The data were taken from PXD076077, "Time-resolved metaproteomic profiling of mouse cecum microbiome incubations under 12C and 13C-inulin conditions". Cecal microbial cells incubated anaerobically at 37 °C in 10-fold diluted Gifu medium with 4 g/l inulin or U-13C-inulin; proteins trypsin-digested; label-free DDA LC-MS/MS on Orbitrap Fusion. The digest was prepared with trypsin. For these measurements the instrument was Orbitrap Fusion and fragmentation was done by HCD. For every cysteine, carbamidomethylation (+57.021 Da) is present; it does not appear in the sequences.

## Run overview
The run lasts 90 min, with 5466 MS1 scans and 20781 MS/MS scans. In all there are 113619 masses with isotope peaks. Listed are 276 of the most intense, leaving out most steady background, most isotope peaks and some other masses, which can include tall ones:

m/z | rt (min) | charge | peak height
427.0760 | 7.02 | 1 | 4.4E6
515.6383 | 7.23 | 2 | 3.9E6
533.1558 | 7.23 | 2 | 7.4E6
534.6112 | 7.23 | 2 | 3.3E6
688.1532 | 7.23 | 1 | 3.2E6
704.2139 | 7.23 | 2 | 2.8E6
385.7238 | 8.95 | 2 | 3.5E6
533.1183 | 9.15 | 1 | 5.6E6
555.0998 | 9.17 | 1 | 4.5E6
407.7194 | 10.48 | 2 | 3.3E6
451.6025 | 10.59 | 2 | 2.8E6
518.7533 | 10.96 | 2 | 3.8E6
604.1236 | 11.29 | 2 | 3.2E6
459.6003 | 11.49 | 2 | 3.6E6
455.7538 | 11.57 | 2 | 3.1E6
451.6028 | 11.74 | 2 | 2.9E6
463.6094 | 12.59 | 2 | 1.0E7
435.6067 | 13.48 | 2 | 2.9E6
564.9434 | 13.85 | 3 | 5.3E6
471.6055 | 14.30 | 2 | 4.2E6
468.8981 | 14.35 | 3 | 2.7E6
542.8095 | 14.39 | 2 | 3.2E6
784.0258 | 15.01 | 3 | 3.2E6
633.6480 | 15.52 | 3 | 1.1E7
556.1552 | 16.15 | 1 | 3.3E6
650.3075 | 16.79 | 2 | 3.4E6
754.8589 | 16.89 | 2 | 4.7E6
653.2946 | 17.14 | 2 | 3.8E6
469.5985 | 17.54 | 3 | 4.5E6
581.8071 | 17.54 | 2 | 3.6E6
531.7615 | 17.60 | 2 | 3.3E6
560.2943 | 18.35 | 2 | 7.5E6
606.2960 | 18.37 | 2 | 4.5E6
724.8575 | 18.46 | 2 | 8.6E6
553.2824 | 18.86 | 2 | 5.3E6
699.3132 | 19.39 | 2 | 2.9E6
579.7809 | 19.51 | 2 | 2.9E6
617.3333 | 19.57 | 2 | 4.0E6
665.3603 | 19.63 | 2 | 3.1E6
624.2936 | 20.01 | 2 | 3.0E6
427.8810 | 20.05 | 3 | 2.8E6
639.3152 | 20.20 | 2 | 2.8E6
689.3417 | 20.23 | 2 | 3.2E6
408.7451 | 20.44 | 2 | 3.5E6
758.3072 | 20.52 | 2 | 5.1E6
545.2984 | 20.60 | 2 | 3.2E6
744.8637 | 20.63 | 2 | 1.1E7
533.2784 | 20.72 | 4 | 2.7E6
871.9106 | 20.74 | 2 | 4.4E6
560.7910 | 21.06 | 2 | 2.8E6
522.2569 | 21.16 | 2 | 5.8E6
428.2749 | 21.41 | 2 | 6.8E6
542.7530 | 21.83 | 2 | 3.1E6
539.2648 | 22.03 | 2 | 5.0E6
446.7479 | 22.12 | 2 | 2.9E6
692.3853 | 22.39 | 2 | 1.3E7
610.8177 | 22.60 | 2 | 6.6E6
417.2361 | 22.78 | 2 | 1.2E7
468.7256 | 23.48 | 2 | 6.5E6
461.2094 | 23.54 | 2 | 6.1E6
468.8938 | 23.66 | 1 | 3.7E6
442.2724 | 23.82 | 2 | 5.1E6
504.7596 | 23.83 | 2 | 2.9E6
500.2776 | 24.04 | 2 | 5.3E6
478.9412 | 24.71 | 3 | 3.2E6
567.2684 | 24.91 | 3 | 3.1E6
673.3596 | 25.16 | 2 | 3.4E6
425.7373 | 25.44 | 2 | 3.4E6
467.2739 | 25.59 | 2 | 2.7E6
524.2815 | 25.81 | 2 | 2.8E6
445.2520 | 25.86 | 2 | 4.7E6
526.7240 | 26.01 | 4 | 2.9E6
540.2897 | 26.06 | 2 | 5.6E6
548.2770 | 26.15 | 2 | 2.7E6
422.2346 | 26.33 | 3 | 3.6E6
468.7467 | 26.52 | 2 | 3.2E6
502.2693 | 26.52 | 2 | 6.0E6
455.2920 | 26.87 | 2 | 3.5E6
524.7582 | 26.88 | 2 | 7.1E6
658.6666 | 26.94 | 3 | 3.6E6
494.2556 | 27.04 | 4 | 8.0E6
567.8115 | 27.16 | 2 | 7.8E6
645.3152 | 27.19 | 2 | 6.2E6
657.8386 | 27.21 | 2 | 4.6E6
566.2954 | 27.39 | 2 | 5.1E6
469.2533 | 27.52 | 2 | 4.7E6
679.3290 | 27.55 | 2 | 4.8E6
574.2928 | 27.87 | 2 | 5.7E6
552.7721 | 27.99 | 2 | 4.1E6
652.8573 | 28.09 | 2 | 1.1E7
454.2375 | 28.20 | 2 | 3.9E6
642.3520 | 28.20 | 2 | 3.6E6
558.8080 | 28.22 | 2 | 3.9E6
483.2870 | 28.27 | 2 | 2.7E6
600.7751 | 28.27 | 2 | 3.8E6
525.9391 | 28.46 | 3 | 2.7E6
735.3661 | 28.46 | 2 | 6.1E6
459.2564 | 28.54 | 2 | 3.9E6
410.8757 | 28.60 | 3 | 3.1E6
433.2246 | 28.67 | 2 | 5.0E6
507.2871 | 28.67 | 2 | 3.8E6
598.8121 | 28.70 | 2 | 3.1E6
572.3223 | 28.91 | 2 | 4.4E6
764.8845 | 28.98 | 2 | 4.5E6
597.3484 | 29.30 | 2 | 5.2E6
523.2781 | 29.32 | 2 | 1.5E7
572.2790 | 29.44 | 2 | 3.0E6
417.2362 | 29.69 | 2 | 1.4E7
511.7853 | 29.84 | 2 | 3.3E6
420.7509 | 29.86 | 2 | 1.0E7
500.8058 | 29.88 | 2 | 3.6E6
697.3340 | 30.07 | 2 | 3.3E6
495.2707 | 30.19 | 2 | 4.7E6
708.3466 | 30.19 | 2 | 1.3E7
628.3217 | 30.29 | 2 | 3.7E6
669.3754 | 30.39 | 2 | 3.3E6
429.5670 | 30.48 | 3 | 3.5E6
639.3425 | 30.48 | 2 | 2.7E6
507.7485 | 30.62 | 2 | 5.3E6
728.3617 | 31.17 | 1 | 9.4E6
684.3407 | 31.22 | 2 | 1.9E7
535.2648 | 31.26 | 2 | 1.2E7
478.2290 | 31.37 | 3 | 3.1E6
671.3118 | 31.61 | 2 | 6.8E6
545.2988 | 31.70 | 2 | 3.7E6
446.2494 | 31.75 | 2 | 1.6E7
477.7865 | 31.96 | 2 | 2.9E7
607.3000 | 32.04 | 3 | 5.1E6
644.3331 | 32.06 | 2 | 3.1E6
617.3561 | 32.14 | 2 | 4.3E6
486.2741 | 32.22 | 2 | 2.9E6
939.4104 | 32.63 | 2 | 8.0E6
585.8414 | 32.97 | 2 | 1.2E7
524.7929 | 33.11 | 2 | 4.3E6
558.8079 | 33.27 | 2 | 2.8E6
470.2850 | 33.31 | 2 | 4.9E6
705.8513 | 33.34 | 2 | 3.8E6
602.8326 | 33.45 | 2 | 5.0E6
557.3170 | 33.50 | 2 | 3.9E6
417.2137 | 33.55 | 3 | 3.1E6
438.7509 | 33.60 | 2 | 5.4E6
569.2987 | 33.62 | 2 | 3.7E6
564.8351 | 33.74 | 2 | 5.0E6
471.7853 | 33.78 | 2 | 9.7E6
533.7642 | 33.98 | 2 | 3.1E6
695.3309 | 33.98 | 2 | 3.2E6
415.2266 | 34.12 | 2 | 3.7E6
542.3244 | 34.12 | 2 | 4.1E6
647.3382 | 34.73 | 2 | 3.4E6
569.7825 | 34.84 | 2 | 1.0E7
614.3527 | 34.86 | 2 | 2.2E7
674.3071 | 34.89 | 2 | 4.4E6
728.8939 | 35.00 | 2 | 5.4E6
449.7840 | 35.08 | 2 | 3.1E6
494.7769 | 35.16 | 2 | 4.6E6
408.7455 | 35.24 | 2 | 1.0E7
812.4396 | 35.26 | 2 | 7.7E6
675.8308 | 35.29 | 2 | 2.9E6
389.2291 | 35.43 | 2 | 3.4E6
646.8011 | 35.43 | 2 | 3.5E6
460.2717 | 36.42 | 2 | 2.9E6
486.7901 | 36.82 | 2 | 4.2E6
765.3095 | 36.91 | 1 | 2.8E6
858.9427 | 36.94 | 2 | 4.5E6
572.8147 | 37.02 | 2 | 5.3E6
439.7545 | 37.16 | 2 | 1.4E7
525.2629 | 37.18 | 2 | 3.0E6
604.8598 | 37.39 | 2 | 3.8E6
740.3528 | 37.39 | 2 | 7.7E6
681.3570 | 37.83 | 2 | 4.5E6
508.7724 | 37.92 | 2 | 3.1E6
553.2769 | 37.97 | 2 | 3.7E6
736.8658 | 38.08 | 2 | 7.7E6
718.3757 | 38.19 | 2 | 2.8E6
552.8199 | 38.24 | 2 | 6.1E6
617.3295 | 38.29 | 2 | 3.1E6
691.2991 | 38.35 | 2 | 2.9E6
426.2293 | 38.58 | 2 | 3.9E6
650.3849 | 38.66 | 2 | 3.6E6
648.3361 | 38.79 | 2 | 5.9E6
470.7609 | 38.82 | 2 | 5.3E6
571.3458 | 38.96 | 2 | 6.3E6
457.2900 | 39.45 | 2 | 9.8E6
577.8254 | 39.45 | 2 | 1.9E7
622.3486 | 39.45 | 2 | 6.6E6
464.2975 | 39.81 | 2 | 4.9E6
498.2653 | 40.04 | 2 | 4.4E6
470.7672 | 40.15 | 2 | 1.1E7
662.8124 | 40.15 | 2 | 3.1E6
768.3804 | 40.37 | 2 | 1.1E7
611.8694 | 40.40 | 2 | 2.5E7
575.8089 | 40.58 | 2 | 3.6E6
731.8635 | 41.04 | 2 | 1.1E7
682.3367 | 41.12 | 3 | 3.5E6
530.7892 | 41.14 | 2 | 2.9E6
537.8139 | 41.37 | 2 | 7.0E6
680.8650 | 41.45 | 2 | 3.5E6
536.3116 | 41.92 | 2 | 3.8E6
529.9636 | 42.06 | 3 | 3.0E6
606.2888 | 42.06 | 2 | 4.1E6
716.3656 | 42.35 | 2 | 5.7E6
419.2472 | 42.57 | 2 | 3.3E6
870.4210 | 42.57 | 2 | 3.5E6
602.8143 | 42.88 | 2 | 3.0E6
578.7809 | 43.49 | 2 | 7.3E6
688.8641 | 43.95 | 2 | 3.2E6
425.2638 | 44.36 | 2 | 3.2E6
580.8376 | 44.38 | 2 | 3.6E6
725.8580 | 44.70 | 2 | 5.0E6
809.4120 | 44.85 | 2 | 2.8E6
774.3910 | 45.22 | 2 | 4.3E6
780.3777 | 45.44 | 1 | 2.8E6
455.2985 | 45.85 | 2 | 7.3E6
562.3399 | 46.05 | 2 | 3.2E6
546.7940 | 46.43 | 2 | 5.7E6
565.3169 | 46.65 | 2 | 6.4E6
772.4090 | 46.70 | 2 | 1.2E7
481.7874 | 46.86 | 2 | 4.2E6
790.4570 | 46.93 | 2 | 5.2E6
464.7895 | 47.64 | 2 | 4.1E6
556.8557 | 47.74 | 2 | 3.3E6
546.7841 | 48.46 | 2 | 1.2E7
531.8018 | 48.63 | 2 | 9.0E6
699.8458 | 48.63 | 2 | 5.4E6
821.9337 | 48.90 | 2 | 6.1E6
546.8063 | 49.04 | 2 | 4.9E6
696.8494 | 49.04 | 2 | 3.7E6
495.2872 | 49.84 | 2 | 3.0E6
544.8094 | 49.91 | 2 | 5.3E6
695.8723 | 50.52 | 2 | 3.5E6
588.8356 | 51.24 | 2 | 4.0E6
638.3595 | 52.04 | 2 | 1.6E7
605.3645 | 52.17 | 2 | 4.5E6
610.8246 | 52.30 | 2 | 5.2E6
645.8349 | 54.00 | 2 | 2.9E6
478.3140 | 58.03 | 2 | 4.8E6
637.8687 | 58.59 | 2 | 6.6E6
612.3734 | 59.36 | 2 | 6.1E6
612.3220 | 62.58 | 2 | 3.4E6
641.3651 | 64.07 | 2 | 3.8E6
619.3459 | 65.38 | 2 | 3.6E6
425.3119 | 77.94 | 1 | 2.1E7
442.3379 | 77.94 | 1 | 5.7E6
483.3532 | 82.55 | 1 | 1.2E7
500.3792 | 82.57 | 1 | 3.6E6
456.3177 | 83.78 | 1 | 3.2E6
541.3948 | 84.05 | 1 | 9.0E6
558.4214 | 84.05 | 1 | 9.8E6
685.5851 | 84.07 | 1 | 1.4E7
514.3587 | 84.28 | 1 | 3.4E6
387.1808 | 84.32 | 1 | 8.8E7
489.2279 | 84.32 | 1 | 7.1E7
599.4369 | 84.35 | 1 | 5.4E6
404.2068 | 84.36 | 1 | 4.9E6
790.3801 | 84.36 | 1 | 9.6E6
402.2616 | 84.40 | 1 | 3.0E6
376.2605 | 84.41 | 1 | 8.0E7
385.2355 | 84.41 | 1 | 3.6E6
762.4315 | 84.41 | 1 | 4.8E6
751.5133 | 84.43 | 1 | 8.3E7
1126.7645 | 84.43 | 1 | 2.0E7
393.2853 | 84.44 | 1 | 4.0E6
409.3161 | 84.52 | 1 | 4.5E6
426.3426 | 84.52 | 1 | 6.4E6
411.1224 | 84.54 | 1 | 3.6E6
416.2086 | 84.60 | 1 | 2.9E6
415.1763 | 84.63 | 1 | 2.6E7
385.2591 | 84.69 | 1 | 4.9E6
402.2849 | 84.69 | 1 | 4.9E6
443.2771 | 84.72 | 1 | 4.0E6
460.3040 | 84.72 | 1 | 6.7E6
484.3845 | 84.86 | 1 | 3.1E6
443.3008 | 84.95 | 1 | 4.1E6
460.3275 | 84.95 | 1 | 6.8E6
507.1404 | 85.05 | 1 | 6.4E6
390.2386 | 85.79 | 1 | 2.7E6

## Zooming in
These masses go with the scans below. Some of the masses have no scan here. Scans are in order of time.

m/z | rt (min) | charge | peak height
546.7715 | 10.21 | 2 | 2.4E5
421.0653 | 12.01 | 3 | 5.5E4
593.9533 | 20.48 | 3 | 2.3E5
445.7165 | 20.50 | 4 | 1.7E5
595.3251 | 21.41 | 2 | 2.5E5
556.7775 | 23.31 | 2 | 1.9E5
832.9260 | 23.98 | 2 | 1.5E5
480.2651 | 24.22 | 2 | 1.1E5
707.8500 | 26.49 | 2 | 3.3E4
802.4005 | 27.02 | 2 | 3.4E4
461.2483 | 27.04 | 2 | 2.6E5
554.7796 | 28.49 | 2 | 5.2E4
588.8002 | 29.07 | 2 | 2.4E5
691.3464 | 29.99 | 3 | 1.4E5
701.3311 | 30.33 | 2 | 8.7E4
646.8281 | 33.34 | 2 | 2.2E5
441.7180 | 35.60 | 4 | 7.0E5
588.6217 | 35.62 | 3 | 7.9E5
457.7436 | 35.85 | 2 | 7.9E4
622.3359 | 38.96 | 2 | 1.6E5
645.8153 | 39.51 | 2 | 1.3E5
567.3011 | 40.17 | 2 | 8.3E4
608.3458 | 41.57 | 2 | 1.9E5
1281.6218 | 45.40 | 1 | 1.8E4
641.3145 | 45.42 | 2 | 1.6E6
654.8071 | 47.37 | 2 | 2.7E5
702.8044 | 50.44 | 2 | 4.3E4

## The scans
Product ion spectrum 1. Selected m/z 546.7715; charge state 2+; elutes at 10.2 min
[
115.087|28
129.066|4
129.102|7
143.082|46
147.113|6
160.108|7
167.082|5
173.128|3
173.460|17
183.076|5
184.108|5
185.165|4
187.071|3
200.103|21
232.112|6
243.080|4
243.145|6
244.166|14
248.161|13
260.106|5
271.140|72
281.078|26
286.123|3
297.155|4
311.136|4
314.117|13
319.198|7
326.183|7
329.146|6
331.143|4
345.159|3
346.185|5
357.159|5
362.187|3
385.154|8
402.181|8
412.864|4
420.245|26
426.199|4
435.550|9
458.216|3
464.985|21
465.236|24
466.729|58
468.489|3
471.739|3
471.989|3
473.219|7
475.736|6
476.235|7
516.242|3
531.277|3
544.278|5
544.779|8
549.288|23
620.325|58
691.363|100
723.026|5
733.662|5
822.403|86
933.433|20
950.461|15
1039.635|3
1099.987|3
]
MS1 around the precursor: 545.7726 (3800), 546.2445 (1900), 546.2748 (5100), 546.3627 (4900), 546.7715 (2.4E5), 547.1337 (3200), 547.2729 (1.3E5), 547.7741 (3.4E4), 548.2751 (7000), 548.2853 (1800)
Best hit: AAQMAAETATK 99%
Explained peaks:
m/z 115.087: a2
m/z 129.102: y1-18
m/z 143.082: b2
m/z 147.113: y1
m/z 200.103: internal AQ
m/z 232.112: internal QM-28
m/z 243.145: a3
m/z 248.161: y2
m/z 260.106: internal QM
m/z 271.140: b3
m/z 319.198: y3
m/z 331.143: internal AQM
m/z 346.185: y7^2+
m/z 385.154: b4-17
m/z 402.181: b4
m/z 420.245: y4
m/z 466.729: y9-18^2+
m/z 473.219: b5
m/z 475.736: y9^2+
m/z 531.277: y5-18
m/z 549.288: y5
m/z 620.325: y6
m/z 691.363: y7
m/z 822.403: y8
m/z 933.433: y9-17
m/z 950.461: y9

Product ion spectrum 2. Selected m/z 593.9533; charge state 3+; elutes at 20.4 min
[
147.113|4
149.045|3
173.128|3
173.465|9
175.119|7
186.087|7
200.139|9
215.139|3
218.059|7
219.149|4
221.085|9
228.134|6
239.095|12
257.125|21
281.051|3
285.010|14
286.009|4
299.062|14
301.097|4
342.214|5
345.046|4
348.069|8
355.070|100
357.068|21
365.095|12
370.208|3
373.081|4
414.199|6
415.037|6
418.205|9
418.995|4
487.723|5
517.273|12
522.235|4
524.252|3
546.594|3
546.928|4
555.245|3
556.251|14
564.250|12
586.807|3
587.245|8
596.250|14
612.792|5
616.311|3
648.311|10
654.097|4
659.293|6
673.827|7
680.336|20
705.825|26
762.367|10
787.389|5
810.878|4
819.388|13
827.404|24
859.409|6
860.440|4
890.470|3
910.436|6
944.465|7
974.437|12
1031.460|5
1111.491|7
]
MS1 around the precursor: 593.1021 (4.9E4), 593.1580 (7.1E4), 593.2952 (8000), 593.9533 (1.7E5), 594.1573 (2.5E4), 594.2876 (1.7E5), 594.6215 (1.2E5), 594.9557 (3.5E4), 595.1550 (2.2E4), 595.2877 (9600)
Best hit: AANLDAIHDTVHEM(+15.99)AR 99%
Explained peaks:
m/z 175.119: y1
m/z 257.125: b3
m/z 342.214: a4
m/z 370.208: b4
m/z 414.199: internal ANLD
m/z 487.723: y8^2+
m/z 522.235: y4
m/z 524.252: y9-64^2+
m/z 546.594: y14^3+
m/z 546.928: y14^3+ iso1
m/z 556.251: y9^2+
m/z 612.792: y10^2+
m/z 616.311: y11-64^2+
m/z 648.311: y11^2+
m/z 659.293: y5
m/z 673.827: y12-64^2+
m/z 705.825: y12^2+
m/z 762.367: y13^2+
m/z 787.389: y14-64^2+
m/z 810.878: y14-17^2+
m/z 819.388: y14^2+
m/z 859.409: y7
m/z 910.436: y8-64
m/z 974.437: y8
m/z 1111.491: y9

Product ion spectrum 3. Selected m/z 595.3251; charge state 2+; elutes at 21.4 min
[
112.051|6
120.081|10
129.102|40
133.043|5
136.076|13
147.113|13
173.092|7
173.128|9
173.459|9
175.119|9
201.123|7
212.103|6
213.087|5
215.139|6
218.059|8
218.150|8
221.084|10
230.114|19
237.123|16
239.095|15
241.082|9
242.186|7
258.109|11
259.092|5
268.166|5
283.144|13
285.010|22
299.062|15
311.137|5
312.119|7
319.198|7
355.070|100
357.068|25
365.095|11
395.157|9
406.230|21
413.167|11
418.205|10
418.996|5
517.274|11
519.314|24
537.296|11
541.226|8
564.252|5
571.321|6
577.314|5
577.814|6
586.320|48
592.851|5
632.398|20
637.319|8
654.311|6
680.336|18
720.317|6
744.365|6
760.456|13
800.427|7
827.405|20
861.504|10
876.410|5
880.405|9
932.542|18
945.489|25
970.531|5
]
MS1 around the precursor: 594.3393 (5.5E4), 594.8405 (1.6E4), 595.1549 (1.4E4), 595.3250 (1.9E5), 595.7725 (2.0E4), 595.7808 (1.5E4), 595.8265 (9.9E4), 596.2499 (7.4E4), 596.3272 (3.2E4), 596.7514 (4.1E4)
Best hit: QEATQILSTAK 99%
Explained peaks:
m/z 129.102: y1-18
m/z 147.113: y1
m/z 201.123: y2-17
m/z 218.150: y2
m/z 230.114: a2
m/z 241.082: b2-17
m/z 258.109: b2
m/z 311.137: b3-18
m/z 312.119: b3-17
m/z 319.198: y3
m/z 406.230: y4
m/z 413.167: b4-17
m/z 519.314: y5
m/z 541.226: b5-17
m/z 586.320: parent-18^2+
m/z 632.398: y6
m/z 654.311: b6-17
m/z 760.456: y7
m/z 861.504: y8
m/z 932.542: y9

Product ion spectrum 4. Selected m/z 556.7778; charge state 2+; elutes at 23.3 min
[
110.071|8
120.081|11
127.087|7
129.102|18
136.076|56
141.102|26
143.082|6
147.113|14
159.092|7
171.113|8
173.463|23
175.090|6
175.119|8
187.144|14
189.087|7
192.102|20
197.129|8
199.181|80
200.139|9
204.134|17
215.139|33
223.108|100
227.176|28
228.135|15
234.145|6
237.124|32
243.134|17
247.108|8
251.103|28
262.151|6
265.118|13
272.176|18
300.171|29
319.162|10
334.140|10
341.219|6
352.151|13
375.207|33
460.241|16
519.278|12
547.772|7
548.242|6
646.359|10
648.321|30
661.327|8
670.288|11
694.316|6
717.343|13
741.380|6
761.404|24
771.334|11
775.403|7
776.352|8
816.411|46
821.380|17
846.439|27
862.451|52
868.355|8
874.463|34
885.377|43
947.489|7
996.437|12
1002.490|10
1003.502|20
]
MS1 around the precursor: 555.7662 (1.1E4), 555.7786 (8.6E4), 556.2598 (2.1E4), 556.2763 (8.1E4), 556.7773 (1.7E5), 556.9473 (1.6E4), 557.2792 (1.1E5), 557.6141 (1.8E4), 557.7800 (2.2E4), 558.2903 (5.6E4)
Best hit: SYTIETVDGK 99%
Explained peaks:
m/z 129.102: y1-18
m/z 136.076: immonium Y
m/z 147.113: y1
m/z 204.134: y2
m/z 223.108: a2
m/z 251.103: b2
m/z 319.162: y3
m/z 334.140: b3-18
m/z 352.151: b3
m/z 519.278: y5
m/z 547.772: parent-18^2+
m/z 648.321: y6
m/z 761.404: y7
m/z 862.451: y8

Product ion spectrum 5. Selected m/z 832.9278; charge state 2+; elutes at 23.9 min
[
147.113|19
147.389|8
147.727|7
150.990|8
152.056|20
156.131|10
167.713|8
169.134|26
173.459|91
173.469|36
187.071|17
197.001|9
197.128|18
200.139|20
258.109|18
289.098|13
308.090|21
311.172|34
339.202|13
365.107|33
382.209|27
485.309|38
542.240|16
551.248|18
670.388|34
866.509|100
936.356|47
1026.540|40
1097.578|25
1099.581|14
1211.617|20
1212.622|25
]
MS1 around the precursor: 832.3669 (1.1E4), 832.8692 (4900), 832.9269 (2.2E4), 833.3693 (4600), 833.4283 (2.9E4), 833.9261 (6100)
Best hit: GEAPVNACPVGGAPVAAK 99%
Explained peaks:
m/z 147.113: y1
m/z 187.071: b2
m/z 200.139: y2-18
m/z 258.109: b3
m/z 311.172: internal PVN
m/z 339.202: internal APVA
m/z 382.209: internal APVN
m/z 485.309: y5
m/z 542.240: internal PVNAC
m/z 551.248: b6-17
m/z 670.388: y8
m/z 866.509: y10
m/z 1026.540: y11
m/z 1097.578: y12
m/z 1211.617: y13
m/z 1212.622: y13 iso1

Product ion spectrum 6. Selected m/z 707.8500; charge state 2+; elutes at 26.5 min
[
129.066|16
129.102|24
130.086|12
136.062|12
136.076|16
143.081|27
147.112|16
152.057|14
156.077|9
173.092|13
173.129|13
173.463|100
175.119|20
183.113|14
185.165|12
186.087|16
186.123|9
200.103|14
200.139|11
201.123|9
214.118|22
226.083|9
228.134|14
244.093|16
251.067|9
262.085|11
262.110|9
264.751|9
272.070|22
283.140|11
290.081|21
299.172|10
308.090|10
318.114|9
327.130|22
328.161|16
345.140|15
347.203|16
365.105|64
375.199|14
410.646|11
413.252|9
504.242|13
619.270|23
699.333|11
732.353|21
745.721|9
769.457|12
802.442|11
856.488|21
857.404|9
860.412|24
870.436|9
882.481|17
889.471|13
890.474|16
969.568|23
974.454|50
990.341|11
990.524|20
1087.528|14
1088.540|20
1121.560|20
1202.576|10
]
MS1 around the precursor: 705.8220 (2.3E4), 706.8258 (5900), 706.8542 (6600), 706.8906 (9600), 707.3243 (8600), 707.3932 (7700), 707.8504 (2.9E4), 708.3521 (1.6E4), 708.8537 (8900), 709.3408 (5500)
Best hit: AAANLNQLDEAER 99%
Explained peaks:
m/z 143.081: b2
m/z 175.119: y1
m/z 186.123: a3
m/z 214.118: b3
m/z 299.172: internal ANL
m/z 328.161: b4
m/z 375.199: y3
m/z 504.242: y4
m/z 619.270: y5
m/z 699.333: parent-17^2+
m/z 732.353: y6
m/z 860.412: y7
m/z 974.454: y8
m/z 1087.528: y9

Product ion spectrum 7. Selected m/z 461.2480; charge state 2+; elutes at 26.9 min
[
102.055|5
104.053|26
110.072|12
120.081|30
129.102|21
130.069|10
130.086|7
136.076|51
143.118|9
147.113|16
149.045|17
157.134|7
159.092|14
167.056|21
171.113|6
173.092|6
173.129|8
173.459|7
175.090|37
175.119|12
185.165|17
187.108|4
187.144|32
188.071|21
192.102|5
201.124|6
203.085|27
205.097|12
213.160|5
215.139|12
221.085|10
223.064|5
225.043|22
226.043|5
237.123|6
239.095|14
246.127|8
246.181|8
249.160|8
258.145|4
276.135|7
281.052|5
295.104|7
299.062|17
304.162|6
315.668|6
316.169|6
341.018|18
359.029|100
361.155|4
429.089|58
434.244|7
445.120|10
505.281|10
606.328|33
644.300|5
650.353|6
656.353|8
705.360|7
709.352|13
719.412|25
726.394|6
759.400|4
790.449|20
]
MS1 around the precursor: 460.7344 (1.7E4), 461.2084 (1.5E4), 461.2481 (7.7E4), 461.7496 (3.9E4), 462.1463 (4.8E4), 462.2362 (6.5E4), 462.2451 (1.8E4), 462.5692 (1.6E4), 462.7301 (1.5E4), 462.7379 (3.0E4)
Best hit: MAITAGMVK 98%
Explained peaks:
m/z 104.053: immonium M
m/z 129.102: y1-18
m/z 130.086: y1-17
m/z 147.113: y1
m/z 175.090: a2
m/z 203.085: b2
m/z 246.181: y2
m/z 316.169: b3
m/z 361.155: internal TAGM
m/z 434.244: y4
m/z 505.281: y5
m/z 606.328: y6
m/z 719.412: y7
m/z 790.449: y8

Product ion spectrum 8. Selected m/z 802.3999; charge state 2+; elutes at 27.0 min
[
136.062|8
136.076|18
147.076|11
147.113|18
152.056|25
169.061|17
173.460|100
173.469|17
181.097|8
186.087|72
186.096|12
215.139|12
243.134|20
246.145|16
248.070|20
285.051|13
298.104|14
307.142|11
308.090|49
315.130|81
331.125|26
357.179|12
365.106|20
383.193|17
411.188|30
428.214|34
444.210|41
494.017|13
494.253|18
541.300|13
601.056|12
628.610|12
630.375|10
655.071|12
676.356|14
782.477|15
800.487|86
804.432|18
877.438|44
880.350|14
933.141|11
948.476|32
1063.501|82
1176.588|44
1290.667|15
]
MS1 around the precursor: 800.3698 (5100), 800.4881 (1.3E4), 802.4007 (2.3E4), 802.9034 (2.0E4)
Best hit: ANEILDASNNTGASVK 99%
Explained peaks:
m/z 147.113: y1
m/z 169.061: b2-17
m/z 186.087: b2
m/z 215.139: internal EI-28
m/z 243.134: internal EI
m/z 298.104: b3-17
m/z 315.130: b3
m/z 357.179: internal NEI
m/z 411.188: b4-17
m/z 428.214: b4
m/z 541.300: b5
m/z 676.356: y7
m/z 877.438: y9
m/z 948.476: y10
m/z 1063.501: y11
m/z 1176.588: y12

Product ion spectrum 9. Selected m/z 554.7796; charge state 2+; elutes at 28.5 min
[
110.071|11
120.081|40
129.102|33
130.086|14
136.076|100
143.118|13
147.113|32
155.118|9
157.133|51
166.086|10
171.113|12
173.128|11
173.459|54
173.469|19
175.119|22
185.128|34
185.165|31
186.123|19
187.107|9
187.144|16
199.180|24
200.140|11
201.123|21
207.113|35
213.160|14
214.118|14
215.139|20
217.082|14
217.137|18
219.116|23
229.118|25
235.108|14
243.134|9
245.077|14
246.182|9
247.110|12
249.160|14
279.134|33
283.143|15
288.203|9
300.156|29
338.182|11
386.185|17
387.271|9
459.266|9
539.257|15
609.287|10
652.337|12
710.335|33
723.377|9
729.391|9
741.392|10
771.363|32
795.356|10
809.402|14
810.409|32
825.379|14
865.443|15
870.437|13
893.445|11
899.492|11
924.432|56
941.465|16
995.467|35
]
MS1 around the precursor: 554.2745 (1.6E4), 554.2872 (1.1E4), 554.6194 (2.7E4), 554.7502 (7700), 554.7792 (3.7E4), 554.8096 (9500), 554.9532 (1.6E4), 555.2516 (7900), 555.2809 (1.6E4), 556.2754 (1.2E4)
Best hit: IADVTFDEAK 99%
Explained peaks:
m/z 120.081: immonium F
m/z 129.102: y1-18
m/z 130.086: y1-17
m/z 147.113: y1
m/z 157.133: a2
m/z 185.128: b2
m/z 200.140: y2-18
m/z 201.123: y2-17
m/z 300.156: b3
m/z 609.287: y5
m/z 710.335: y6
m/z 809.402: y7
m/z 924.432: y8
m/z 995.467: y9

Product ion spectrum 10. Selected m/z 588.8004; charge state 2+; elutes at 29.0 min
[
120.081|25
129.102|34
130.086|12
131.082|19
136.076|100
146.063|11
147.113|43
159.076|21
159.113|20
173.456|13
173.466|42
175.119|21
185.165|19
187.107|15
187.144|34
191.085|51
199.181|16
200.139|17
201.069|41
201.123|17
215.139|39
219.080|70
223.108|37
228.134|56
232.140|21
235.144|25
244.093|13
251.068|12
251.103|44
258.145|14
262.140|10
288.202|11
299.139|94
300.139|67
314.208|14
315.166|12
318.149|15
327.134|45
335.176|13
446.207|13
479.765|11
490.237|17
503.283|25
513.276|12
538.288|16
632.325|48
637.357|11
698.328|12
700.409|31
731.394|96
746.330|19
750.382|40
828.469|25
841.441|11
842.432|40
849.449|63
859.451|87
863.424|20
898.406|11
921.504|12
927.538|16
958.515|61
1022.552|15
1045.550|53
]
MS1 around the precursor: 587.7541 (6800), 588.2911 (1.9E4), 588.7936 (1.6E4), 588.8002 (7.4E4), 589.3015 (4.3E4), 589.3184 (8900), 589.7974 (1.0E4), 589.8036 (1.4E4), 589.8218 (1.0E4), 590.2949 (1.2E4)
Best hit: MSVQVENLEK 99%
Explained peaks:
m/z 129.102: y1-18
m/z 130.086: y1-17
m/z 147.113: y1
m/z 191.085: a2
m/z 201.069: b2-18
m/z 219.080: b2
m/z 258.145: y2-18
m/z 300.139: b3-18
m/z 315.166: internal SVQ
m/z 318.149: b3
m/z 446.207: b4
m/z 479.765: y8^2+
m/z 503.283: y4
m/z 632.325: y5
m/z 731.394: y6
m/z 841.441: y7-18
m/z 842.432: y7-17
m/z 859.451: y7
m/z 958.515: y8
m/z 1045.550: y9

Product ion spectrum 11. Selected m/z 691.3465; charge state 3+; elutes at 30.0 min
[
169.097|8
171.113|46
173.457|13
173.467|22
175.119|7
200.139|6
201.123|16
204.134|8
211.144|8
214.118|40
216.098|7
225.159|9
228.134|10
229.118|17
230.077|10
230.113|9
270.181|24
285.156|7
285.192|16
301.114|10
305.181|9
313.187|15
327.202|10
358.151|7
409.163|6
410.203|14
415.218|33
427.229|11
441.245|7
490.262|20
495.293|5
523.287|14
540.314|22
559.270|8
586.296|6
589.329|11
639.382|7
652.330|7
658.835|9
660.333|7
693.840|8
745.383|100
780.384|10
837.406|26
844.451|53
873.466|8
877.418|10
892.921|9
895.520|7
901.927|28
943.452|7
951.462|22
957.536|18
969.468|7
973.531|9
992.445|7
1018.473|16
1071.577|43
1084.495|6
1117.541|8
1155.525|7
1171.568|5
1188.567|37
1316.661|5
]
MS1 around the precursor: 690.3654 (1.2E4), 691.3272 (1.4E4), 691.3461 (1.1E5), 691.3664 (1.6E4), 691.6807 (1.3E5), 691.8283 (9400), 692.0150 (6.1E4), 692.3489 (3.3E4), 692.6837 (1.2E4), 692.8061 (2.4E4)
Best hit: AVVENGWKPVDCQVGQTGK 99%
Explained peaks:
m/z 171.113: b2
m/z 204.134: y2
m/z 270.181: b3
m/z 285.156: internal QVG
m/z 301.114: internal ENG
m/z 305.181: y3
m/z 358.151: internal NGW
m/z 490.262: y5
m/z 589.329: y6
m/z 658.835: y12^2+
m/z 780.384: y14^2+
m/z 837.406: y15^2+
m/z 877.418: y8
m/z 892.921: y16-18^2+
m/z 901.927: y16^2+
m/z 951.462: y17^2+
m/z 992.445: y9
m/z 1188.567: y11
m/z 1316.661: y12

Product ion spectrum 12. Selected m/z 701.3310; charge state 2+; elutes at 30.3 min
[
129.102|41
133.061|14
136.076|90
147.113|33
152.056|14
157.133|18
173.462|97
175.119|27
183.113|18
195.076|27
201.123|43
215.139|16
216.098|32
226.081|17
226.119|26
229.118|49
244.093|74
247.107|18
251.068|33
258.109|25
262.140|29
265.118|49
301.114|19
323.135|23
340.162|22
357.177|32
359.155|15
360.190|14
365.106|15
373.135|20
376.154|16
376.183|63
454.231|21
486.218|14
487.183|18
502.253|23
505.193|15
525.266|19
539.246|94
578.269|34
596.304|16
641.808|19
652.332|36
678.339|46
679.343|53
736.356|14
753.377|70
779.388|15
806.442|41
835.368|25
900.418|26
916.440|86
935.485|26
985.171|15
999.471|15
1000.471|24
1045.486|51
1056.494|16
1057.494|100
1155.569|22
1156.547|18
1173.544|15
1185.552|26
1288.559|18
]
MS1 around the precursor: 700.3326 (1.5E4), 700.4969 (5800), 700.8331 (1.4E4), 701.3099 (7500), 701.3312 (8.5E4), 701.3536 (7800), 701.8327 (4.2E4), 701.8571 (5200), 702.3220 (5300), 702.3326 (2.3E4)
Best hit: LDQEYTIYNDK 99%
Explained peaks:
m/z 129.102: y1-18
m/z 136.076: immonium Y
m/z 147.113: y1
m/z 201.123: a2
m/z 229.118: b2
m/z 262.140: y2
m/z 357.177: b3
m/z 359.155: y3-17
m/z 373.135: internal DQE
m/z 376.183: y3
m/z 486.218: b4
m/z 539.246: y4
m/z 578.269: y9-18^2+
m/z 652.332: y5
m/z 736.356: y6-17
m/z 753.377: y6
m/z 916.440: y7
m/z 1045.486: y8
m/z 1173.544: y9
m/z 1288.559: y10

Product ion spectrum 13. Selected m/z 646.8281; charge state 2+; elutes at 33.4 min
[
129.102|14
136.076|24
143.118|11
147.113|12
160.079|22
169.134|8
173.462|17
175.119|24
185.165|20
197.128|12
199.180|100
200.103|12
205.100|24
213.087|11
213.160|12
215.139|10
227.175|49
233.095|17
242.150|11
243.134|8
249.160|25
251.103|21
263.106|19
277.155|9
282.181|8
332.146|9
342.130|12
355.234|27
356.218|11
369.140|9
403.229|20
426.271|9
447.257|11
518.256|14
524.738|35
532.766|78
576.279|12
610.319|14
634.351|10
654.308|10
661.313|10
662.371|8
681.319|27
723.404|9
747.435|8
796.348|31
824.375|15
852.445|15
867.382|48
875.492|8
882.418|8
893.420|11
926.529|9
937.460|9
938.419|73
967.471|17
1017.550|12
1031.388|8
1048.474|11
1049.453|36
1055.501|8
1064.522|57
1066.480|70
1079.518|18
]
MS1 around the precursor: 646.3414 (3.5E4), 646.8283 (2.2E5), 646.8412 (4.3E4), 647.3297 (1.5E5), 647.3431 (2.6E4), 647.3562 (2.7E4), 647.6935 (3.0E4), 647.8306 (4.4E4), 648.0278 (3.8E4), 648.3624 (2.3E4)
Best hit: LIQAADYDVER 99%
Explained peaks:
m/z 136.076: immonium Y
m/z 175.119: y1
m/z 199.180: a2
m/z 200.103: internal QA
m/z 227.175: b2
m/z 242.150: internal IQ
m/z 355.234: b3
m/z 403.229: y3
m/z 426.271: b4
m/z 518.256: y4
m/z 524.738: y9-18^2+
m/z 681.319: y5
m/z 796.348: y6
m/z 867.382: y7
m/z 938.419: y8
m/z 1048.474: y9-18
m/z 1049.453: y9-17
m/z 1066.480: y9

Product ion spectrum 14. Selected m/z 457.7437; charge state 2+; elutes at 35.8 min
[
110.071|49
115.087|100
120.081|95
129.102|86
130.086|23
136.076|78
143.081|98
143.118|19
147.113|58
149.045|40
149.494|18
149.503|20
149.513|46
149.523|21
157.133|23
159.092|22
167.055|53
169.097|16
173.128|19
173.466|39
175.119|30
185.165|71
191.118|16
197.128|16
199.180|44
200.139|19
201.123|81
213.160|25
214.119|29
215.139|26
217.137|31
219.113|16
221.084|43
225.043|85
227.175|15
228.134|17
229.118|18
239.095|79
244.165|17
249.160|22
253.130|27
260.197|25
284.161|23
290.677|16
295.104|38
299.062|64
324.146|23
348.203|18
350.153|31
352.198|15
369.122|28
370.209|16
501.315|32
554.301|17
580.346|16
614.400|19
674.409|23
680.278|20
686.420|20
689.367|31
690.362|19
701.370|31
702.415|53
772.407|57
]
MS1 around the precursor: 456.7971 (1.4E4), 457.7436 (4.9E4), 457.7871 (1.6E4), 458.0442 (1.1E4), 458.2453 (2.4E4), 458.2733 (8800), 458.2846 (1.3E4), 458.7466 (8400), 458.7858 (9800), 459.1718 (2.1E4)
Best hit: AAAFMYIK 95%
Explained peaks:
m/z 115.087: a2
m/z 120.081: immonium F
m/z 129.102: y1-18
m/z 130.086: y1-17
m/z 136.076: immonium Y
m/z 143.081: b2
m/z 147.113: y1
m/z 214.119: b3
m/z 260.197: y2
m/z 350.153: internal AFM
m/z 554.301: y4
m/z 701.370: y5
m/z 772.407: y6

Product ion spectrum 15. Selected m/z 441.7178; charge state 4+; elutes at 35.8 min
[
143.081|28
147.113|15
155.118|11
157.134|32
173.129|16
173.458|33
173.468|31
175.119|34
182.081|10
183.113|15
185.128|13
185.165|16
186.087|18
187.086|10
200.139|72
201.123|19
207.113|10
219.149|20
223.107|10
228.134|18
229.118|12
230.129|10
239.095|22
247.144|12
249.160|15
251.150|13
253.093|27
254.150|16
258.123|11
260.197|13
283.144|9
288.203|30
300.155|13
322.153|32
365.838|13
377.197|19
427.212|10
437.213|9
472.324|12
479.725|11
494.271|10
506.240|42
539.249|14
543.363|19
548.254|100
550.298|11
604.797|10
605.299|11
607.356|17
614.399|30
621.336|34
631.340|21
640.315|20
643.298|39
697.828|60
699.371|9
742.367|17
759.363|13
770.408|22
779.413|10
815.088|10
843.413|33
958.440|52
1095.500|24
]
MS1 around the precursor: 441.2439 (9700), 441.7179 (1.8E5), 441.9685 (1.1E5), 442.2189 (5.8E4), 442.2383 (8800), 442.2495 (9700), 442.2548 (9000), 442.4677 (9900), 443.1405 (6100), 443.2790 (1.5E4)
Against scan 2, the neutral mass is about 16.00 Da lighter. Shared peaks include that scan's y1. Shifted by that mass, divided by the ion's charge: that scan's y4 to 506.240, y5 to 643.298, y7 to 843.413, y8 to 958.440, y8^2+ to 479.725.
Best hit: AANLDAIHDTVHEMAR 99%
Explained peaks:
m/z 143.081: b2
m/z 157.134: internal AI-28
m/z 173.129: internal TV-28
m/z 175.119: y1
m/z 183.113: internal TV-18
m/z 185.128: internal AI
m/z 186.087: internal AN
m/z 200.139: internal NL-28
m/z 201.123: internal TV
m/z 228.134: internal NL
m/z 229.118: internal LD
m/z 251.150: internal IH
m/z 253.093: internal HD
m/z 300.155: internal LDA
m/z 322.153: y5^2+
m/z 365.838: y9^3+
m/z 377.197: y3
m/z 427.212: y11^3+
m/z 437.213: parent-18^4+
m/z 479.725: y8^2+
m/z 506.240: y4
m/z 539.249: b6-17
m/z 548.254: y9^2+
m/z 604.797: y10^2+
m/z 605.299: y10^2+ iso1
m/z 640.315: y11^2+
m/z 643.298: y5
m/z 697.828: y12^2+
m/z 742.367: y6
m/z 843.413: y7
m/z 958.440: y8
m/z 1095.500: y9

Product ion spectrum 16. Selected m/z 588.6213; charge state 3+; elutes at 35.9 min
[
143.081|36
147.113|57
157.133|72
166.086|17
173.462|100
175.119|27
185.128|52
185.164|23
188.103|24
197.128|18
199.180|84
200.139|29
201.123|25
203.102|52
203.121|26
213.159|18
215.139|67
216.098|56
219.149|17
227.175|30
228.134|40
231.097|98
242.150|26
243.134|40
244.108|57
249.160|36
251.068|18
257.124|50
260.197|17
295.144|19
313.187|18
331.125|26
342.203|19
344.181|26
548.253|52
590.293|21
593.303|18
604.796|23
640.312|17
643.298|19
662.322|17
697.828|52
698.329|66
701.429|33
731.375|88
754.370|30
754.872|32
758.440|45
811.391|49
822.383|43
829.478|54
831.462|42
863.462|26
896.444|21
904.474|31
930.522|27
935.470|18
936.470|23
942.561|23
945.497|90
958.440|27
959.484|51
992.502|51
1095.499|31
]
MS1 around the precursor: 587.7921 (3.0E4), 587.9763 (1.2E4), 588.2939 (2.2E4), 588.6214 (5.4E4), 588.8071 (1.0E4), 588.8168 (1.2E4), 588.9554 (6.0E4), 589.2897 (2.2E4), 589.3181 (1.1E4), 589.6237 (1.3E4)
The same neutral mass as scan 15, at another charge and at about the same time. Shared peaks include that scan's y1, y5, y8, y9, y9^2+, y10^2+, y11^2+ and y12^2+.
Best hit: AANLDAIHDTVHEMAR 99%
Explained peaks:
m/z 143.081: b2
m/z 175.119: y1
m/z 257.124: b3
m/z 548.253: y9^2+
m/z 604.796: y10^2+
m/z 640.312: y11^2+
m/z 643.298: y5
m/z 697.828: y12^2+
m/z 698.329: y12^2+ iso1
m/z 754.370: y13^2+
m/z 754.872: y13^2+ iso1
m/z 811.391: y14^2+
m/z 958.440: y8
m/z 1095.499: y9

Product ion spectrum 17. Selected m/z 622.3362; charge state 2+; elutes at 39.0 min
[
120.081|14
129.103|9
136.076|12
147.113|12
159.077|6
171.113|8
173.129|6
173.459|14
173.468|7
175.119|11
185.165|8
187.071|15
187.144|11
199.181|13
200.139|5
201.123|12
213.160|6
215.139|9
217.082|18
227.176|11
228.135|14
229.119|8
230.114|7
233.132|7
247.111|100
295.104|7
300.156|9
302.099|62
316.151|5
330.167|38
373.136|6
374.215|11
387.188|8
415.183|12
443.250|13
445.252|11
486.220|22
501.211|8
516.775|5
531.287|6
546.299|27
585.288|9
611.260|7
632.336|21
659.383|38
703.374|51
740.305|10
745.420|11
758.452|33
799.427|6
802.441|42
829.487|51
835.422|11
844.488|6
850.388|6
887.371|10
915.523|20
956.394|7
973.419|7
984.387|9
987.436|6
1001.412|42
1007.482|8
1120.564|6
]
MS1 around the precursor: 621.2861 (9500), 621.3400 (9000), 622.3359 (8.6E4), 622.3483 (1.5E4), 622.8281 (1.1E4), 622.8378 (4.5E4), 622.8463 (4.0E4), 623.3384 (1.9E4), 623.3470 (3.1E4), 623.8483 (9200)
Best hit: DADIAVITAGAAR 99%
Explained peaks:
m/z 159.077: a2
m/z 175.119: y1
m/z 187.071: b2
m/z 230.114: internal TAG
m/z 300.156: internal ADI
m/z 302.099: b3
m/z 374.215: y4
m/z 387.188: a4
m/z 415.183: b4
m/z 445.252: y5
m/z 486.220: b5
m/z 546.299: y6
m/z 585.288: b6
m/z 659.383: y7
m/z 758.452: y8
m/z 799.427: b8
m/z 829.487: y9

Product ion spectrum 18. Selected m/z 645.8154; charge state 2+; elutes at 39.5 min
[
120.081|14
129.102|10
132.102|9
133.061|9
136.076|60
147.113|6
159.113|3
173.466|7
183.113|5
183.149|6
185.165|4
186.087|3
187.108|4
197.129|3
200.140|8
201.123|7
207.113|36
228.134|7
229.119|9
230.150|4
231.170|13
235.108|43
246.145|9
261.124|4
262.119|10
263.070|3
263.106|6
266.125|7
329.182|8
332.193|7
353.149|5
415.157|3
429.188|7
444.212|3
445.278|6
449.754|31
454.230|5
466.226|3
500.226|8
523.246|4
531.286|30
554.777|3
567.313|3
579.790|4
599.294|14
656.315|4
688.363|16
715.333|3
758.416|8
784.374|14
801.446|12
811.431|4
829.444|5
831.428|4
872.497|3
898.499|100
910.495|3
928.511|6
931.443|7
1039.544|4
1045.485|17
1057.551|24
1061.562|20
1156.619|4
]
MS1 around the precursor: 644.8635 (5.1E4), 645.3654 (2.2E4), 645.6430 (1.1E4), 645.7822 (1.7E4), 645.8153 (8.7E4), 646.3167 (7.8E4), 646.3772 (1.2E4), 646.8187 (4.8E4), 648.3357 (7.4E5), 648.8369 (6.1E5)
Best hit: AGHYAVGQFNIN 99%
Explained peaks:
m/z 120.081: immonium F
m/z 133.061: y1
m/z 136.076: immonium Y
m/z 228.134: y2-18
m/z 229.119: y2-17
m/z 246.145: y2
m/z 266.125: b3
m/z 429.188: b4
m/z 466.226: b9^2+
m/z 500.226: b5
m/z 523.246: b10^2+
m/z 579.790: b11^2+
m/z 599.294: b6
m/z 656.315: b7
m/z 784.374: b8
m/z 931.443: b9
m/z 1045.485: b10

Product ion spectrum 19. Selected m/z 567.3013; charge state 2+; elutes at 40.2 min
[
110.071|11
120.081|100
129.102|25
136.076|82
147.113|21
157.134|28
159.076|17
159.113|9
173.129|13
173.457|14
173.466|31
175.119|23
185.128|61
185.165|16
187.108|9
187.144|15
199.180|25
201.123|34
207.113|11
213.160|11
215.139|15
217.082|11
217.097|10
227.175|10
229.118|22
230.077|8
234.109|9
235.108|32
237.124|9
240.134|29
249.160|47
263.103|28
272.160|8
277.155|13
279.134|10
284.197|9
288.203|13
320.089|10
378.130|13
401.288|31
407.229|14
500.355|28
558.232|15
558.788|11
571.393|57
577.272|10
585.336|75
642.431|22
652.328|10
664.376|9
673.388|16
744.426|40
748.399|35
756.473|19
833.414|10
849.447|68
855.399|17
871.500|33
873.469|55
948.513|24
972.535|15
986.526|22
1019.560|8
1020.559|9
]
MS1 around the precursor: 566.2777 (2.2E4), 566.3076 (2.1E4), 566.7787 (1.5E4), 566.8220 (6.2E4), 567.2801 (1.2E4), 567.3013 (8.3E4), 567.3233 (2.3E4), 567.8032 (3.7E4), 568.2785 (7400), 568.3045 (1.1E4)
Best hit: FDDNAAVLIR 99%
Explained peaks:
m/z 120.081: immonium F
m/z 175.119: y1
m/z 235.108: a2
m/z 263.103: b2
m/z 284.197: internal AVL
m/z 288.203: y2
m/z 378.130: b3
m/z 401.288: y3
m/z 500.355: y4
m/z 558.788: parent-17^2+
m/z 571.393: y5
m/z 642.431: y6
m/z 756.473: y7
m/z 871.500: y8
m/z 986.526: y9

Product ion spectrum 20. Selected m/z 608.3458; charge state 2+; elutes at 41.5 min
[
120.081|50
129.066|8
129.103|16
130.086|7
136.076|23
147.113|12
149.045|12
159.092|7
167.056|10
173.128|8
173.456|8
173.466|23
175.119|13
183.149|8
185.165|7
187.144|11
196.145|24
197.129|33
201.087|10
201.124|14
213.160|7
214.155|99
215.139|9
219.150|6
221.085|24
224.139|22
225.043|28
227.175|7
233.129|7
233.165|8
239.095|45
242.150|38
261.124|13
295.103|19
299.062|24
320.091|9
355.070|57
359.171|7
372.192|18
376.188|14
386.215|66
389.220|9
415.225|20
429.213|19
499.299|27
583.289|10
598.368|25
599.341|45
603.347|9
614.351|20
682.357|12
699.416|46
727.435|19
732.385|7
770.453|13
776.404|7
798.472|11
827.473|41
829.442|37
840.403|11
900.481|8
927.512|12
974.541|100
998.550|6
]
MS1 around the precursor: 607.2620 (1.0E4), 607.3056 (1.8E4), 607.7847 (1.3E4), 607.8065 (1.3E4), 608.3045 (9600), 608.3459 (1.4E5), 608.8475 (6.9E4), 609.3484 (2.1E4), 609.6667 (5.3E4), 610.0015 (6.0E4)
Best hit: QIFGATVIPNR 99%
Explained peaks:
m/z 120.081: immonium F
m/z 129.066: internal GA
m/z 173.128: internal TV-28
m/z 175.119: y1
m/z 185.165: internal VI-28
m/z 201.124: internal TV
m/z 213.160: internal VI
m/z 214.155: a2
m/z 224.139: b2-18
m/z 242.150: b2
m/z 372.192: b3-17
m/z 386.215: y3
m/z 389.220: b3
m/z 429.213: b4-17
m/z 499.299: y4
m/z 598.368: y5
m/z 599.341: parent-18^2+
m/z 699.416: y6
m/z 770.453: y7
m/z 827.473: y8
m/z 974.541: y9

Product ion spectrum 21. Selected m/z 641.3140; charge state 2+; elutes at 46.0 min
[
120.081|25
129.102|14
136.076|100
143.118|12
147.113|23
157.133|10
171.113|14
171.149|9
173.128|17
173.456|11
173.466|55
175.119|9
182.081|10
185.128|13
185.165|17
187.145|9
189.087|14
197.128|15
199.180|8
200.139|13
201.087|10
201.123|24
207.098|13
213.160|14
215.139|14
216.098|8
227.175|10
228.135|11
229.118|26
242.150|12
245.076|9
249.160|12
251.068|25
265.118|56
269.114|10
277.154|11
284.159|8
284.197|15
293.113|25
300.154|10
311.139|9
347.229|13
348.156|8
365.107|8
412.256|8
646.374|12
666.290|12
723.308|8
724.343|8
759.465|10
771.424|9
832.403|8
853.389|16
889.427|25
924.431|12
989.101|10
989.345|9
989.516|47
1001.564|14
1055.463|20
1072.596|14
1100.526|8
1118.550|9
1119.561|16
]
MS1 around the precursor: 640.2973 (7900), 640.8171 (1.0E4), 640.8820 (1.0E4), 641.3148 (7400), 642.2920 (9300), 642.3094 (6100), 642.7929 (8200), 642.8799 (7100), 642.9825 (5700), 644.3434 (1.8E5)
Best hit: YEDDIDALSIK 99%
Explained peaks:
m/z 129.102: y1-18
m/z 136.076: immonium Y
m/z 147.113: y1
m/z 265.118: a2
m/z 293.113: b2
m/z 300.154: internal IDA
m/z 347.229: y3
m/z 646.374: y6
m/z 759.465: y7
m/z 989.516: y9
m/z 1118.550: y10

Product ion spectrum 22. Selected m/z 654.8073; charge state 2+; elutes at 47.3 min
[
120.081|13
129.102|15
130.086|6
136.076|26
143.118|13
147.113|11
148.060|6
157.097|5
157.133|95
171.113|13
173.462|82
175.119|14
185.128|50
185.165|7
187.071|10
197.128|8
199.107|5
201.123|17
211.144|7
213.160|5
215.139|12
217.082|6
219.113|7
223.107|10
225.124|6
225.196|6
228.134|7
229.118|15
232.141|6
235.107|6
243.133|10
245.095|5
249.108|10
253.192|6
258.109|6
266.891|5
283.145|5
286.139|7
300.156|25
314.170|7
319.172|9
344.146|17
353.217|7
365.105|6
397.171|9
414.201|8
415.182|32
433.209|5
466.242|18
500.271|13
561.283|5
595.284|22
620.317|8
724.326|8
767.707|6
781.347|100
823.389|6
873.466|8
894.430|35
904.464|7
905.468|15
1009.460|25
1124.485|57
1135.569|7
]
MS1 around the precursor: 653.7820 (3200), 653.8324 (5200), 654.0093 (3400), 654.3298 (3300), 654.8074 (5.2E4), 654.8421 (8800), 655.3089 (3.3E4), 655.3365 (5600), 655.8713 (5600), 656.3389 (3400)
Best hit: ALDDLGEEFSGR 99%
Explained peaks:
m/z 120.081: immonium F
m/z 143.118: internal LG-28
m/z 157.133: a2
m/z 171.113: internal LG
m/z 175.119: y1
m/z 185.128: b2
m/z 187.071: internal GE
m/z 201.123: internal LD-28
m/z 229.118: internal LD
m/z 232.141: y2
m/z 235.107: internal FS
m/z 286.139: internal DLG
m/z 300.156: b3
m/z 319.172: y3
m/z 344.146: internal LDD
m/z 397.171: b4-18
m/z 415.182: b4
m/z 466.242: y4
m/z 595.284: y5
m/z 724.326: y6
m/z 781.347: y7
m/z 894.430: y8
m/z 1009.460: y9
m/z 1124.485: y10

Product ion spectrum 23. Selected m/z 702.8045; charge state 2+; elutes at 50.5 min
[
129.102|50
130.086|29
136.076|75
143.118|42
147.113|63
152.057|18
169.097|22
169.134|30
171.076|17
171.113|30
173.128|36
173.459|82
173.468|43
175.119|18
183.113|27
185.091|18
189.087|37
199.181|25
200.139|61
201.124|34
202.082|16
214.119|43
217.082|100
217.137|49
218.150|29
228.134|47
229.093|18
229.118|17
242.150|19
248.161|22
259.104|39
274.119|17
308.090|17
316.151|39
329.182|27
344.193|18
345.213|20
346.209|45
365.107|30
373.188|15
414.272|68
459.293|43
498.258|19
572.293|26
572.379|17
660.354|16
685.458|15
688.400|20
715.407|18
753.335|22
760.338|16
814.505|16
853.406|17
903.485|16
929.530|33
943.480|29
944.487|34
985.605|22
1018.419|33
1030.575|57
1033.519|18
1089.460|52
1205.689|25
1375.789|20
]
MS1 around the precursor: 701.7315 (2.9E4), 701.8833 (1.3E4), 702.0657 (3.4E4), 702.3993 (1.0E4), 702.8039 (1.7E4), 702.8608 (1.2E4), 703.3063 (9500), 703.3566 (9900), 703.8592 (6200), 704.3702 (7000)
Best hit: TDVAEEMMSYTK 99%
Explained peaks:
m/z 129.102: y1-18
m/z 130.086: y1-17
m/z 136.076: immonium Y
m/z 147.113: y1
m/z 189.087: a2
m/z 217.082: b2
m/z 248.161: y2
m/z 316.151: b3
m/z 498.258: y4
m/z 760.338: y6
m/z 1018.419: y8
m/z 1089.460: y9

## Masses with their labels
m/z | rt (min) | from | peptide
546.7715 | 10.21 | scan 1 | AAQMAAETATK
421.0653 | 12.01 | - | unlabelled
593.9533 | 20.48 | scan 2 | AANLDAIHDTVHEM(+15.99)AR
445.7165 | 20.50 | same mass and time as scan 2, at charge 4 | AANLDAIHDTVHEM(+15.99)AR
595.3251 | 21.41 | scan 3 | QEATQILSTAK
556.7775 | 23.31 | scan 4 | SYTIETVDGK
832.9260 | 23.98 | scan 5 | GEAPVNACPVGGAPVAAK
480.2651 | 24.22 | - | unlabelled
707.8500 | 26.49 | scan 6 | AAANLNQLDEAER
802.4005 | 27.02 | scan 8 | ANEILDASNNTGASVK
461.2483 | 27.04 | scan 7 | MAITAGMVK
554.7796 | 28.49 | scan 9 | IADVTFDEAK
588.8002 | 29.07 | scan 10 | MSVQVENLEK
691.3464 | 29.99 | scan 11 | AVVENGWKPVDCQVGQTGK
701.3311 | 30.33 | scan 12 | LDQEYTIYNDK
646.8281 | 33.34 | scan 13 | LIQAADYDVER
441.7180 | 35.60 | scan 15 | AANLDAIHDTVHEMAR
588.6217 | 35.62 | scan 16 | AANLDAIHDTVHEMAR
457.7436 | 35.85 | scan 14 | AAAFMYIK
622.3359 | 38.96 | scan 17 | DADIAVITAGAAR
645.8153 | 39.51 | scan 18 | AGHYAVGQFNIN
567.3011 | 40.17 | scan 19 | FDDNAAVLIR
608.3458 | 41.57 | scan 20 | QIFGATVIPNR
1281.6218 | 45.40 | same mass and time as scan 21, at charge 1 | YEDDIDALSIK
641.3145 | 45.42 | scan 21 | YEDDIDALSIK
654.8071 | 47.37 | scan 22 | ALDDLGEEFSGR
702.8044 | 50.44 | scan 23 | TDVAEEMMSYTK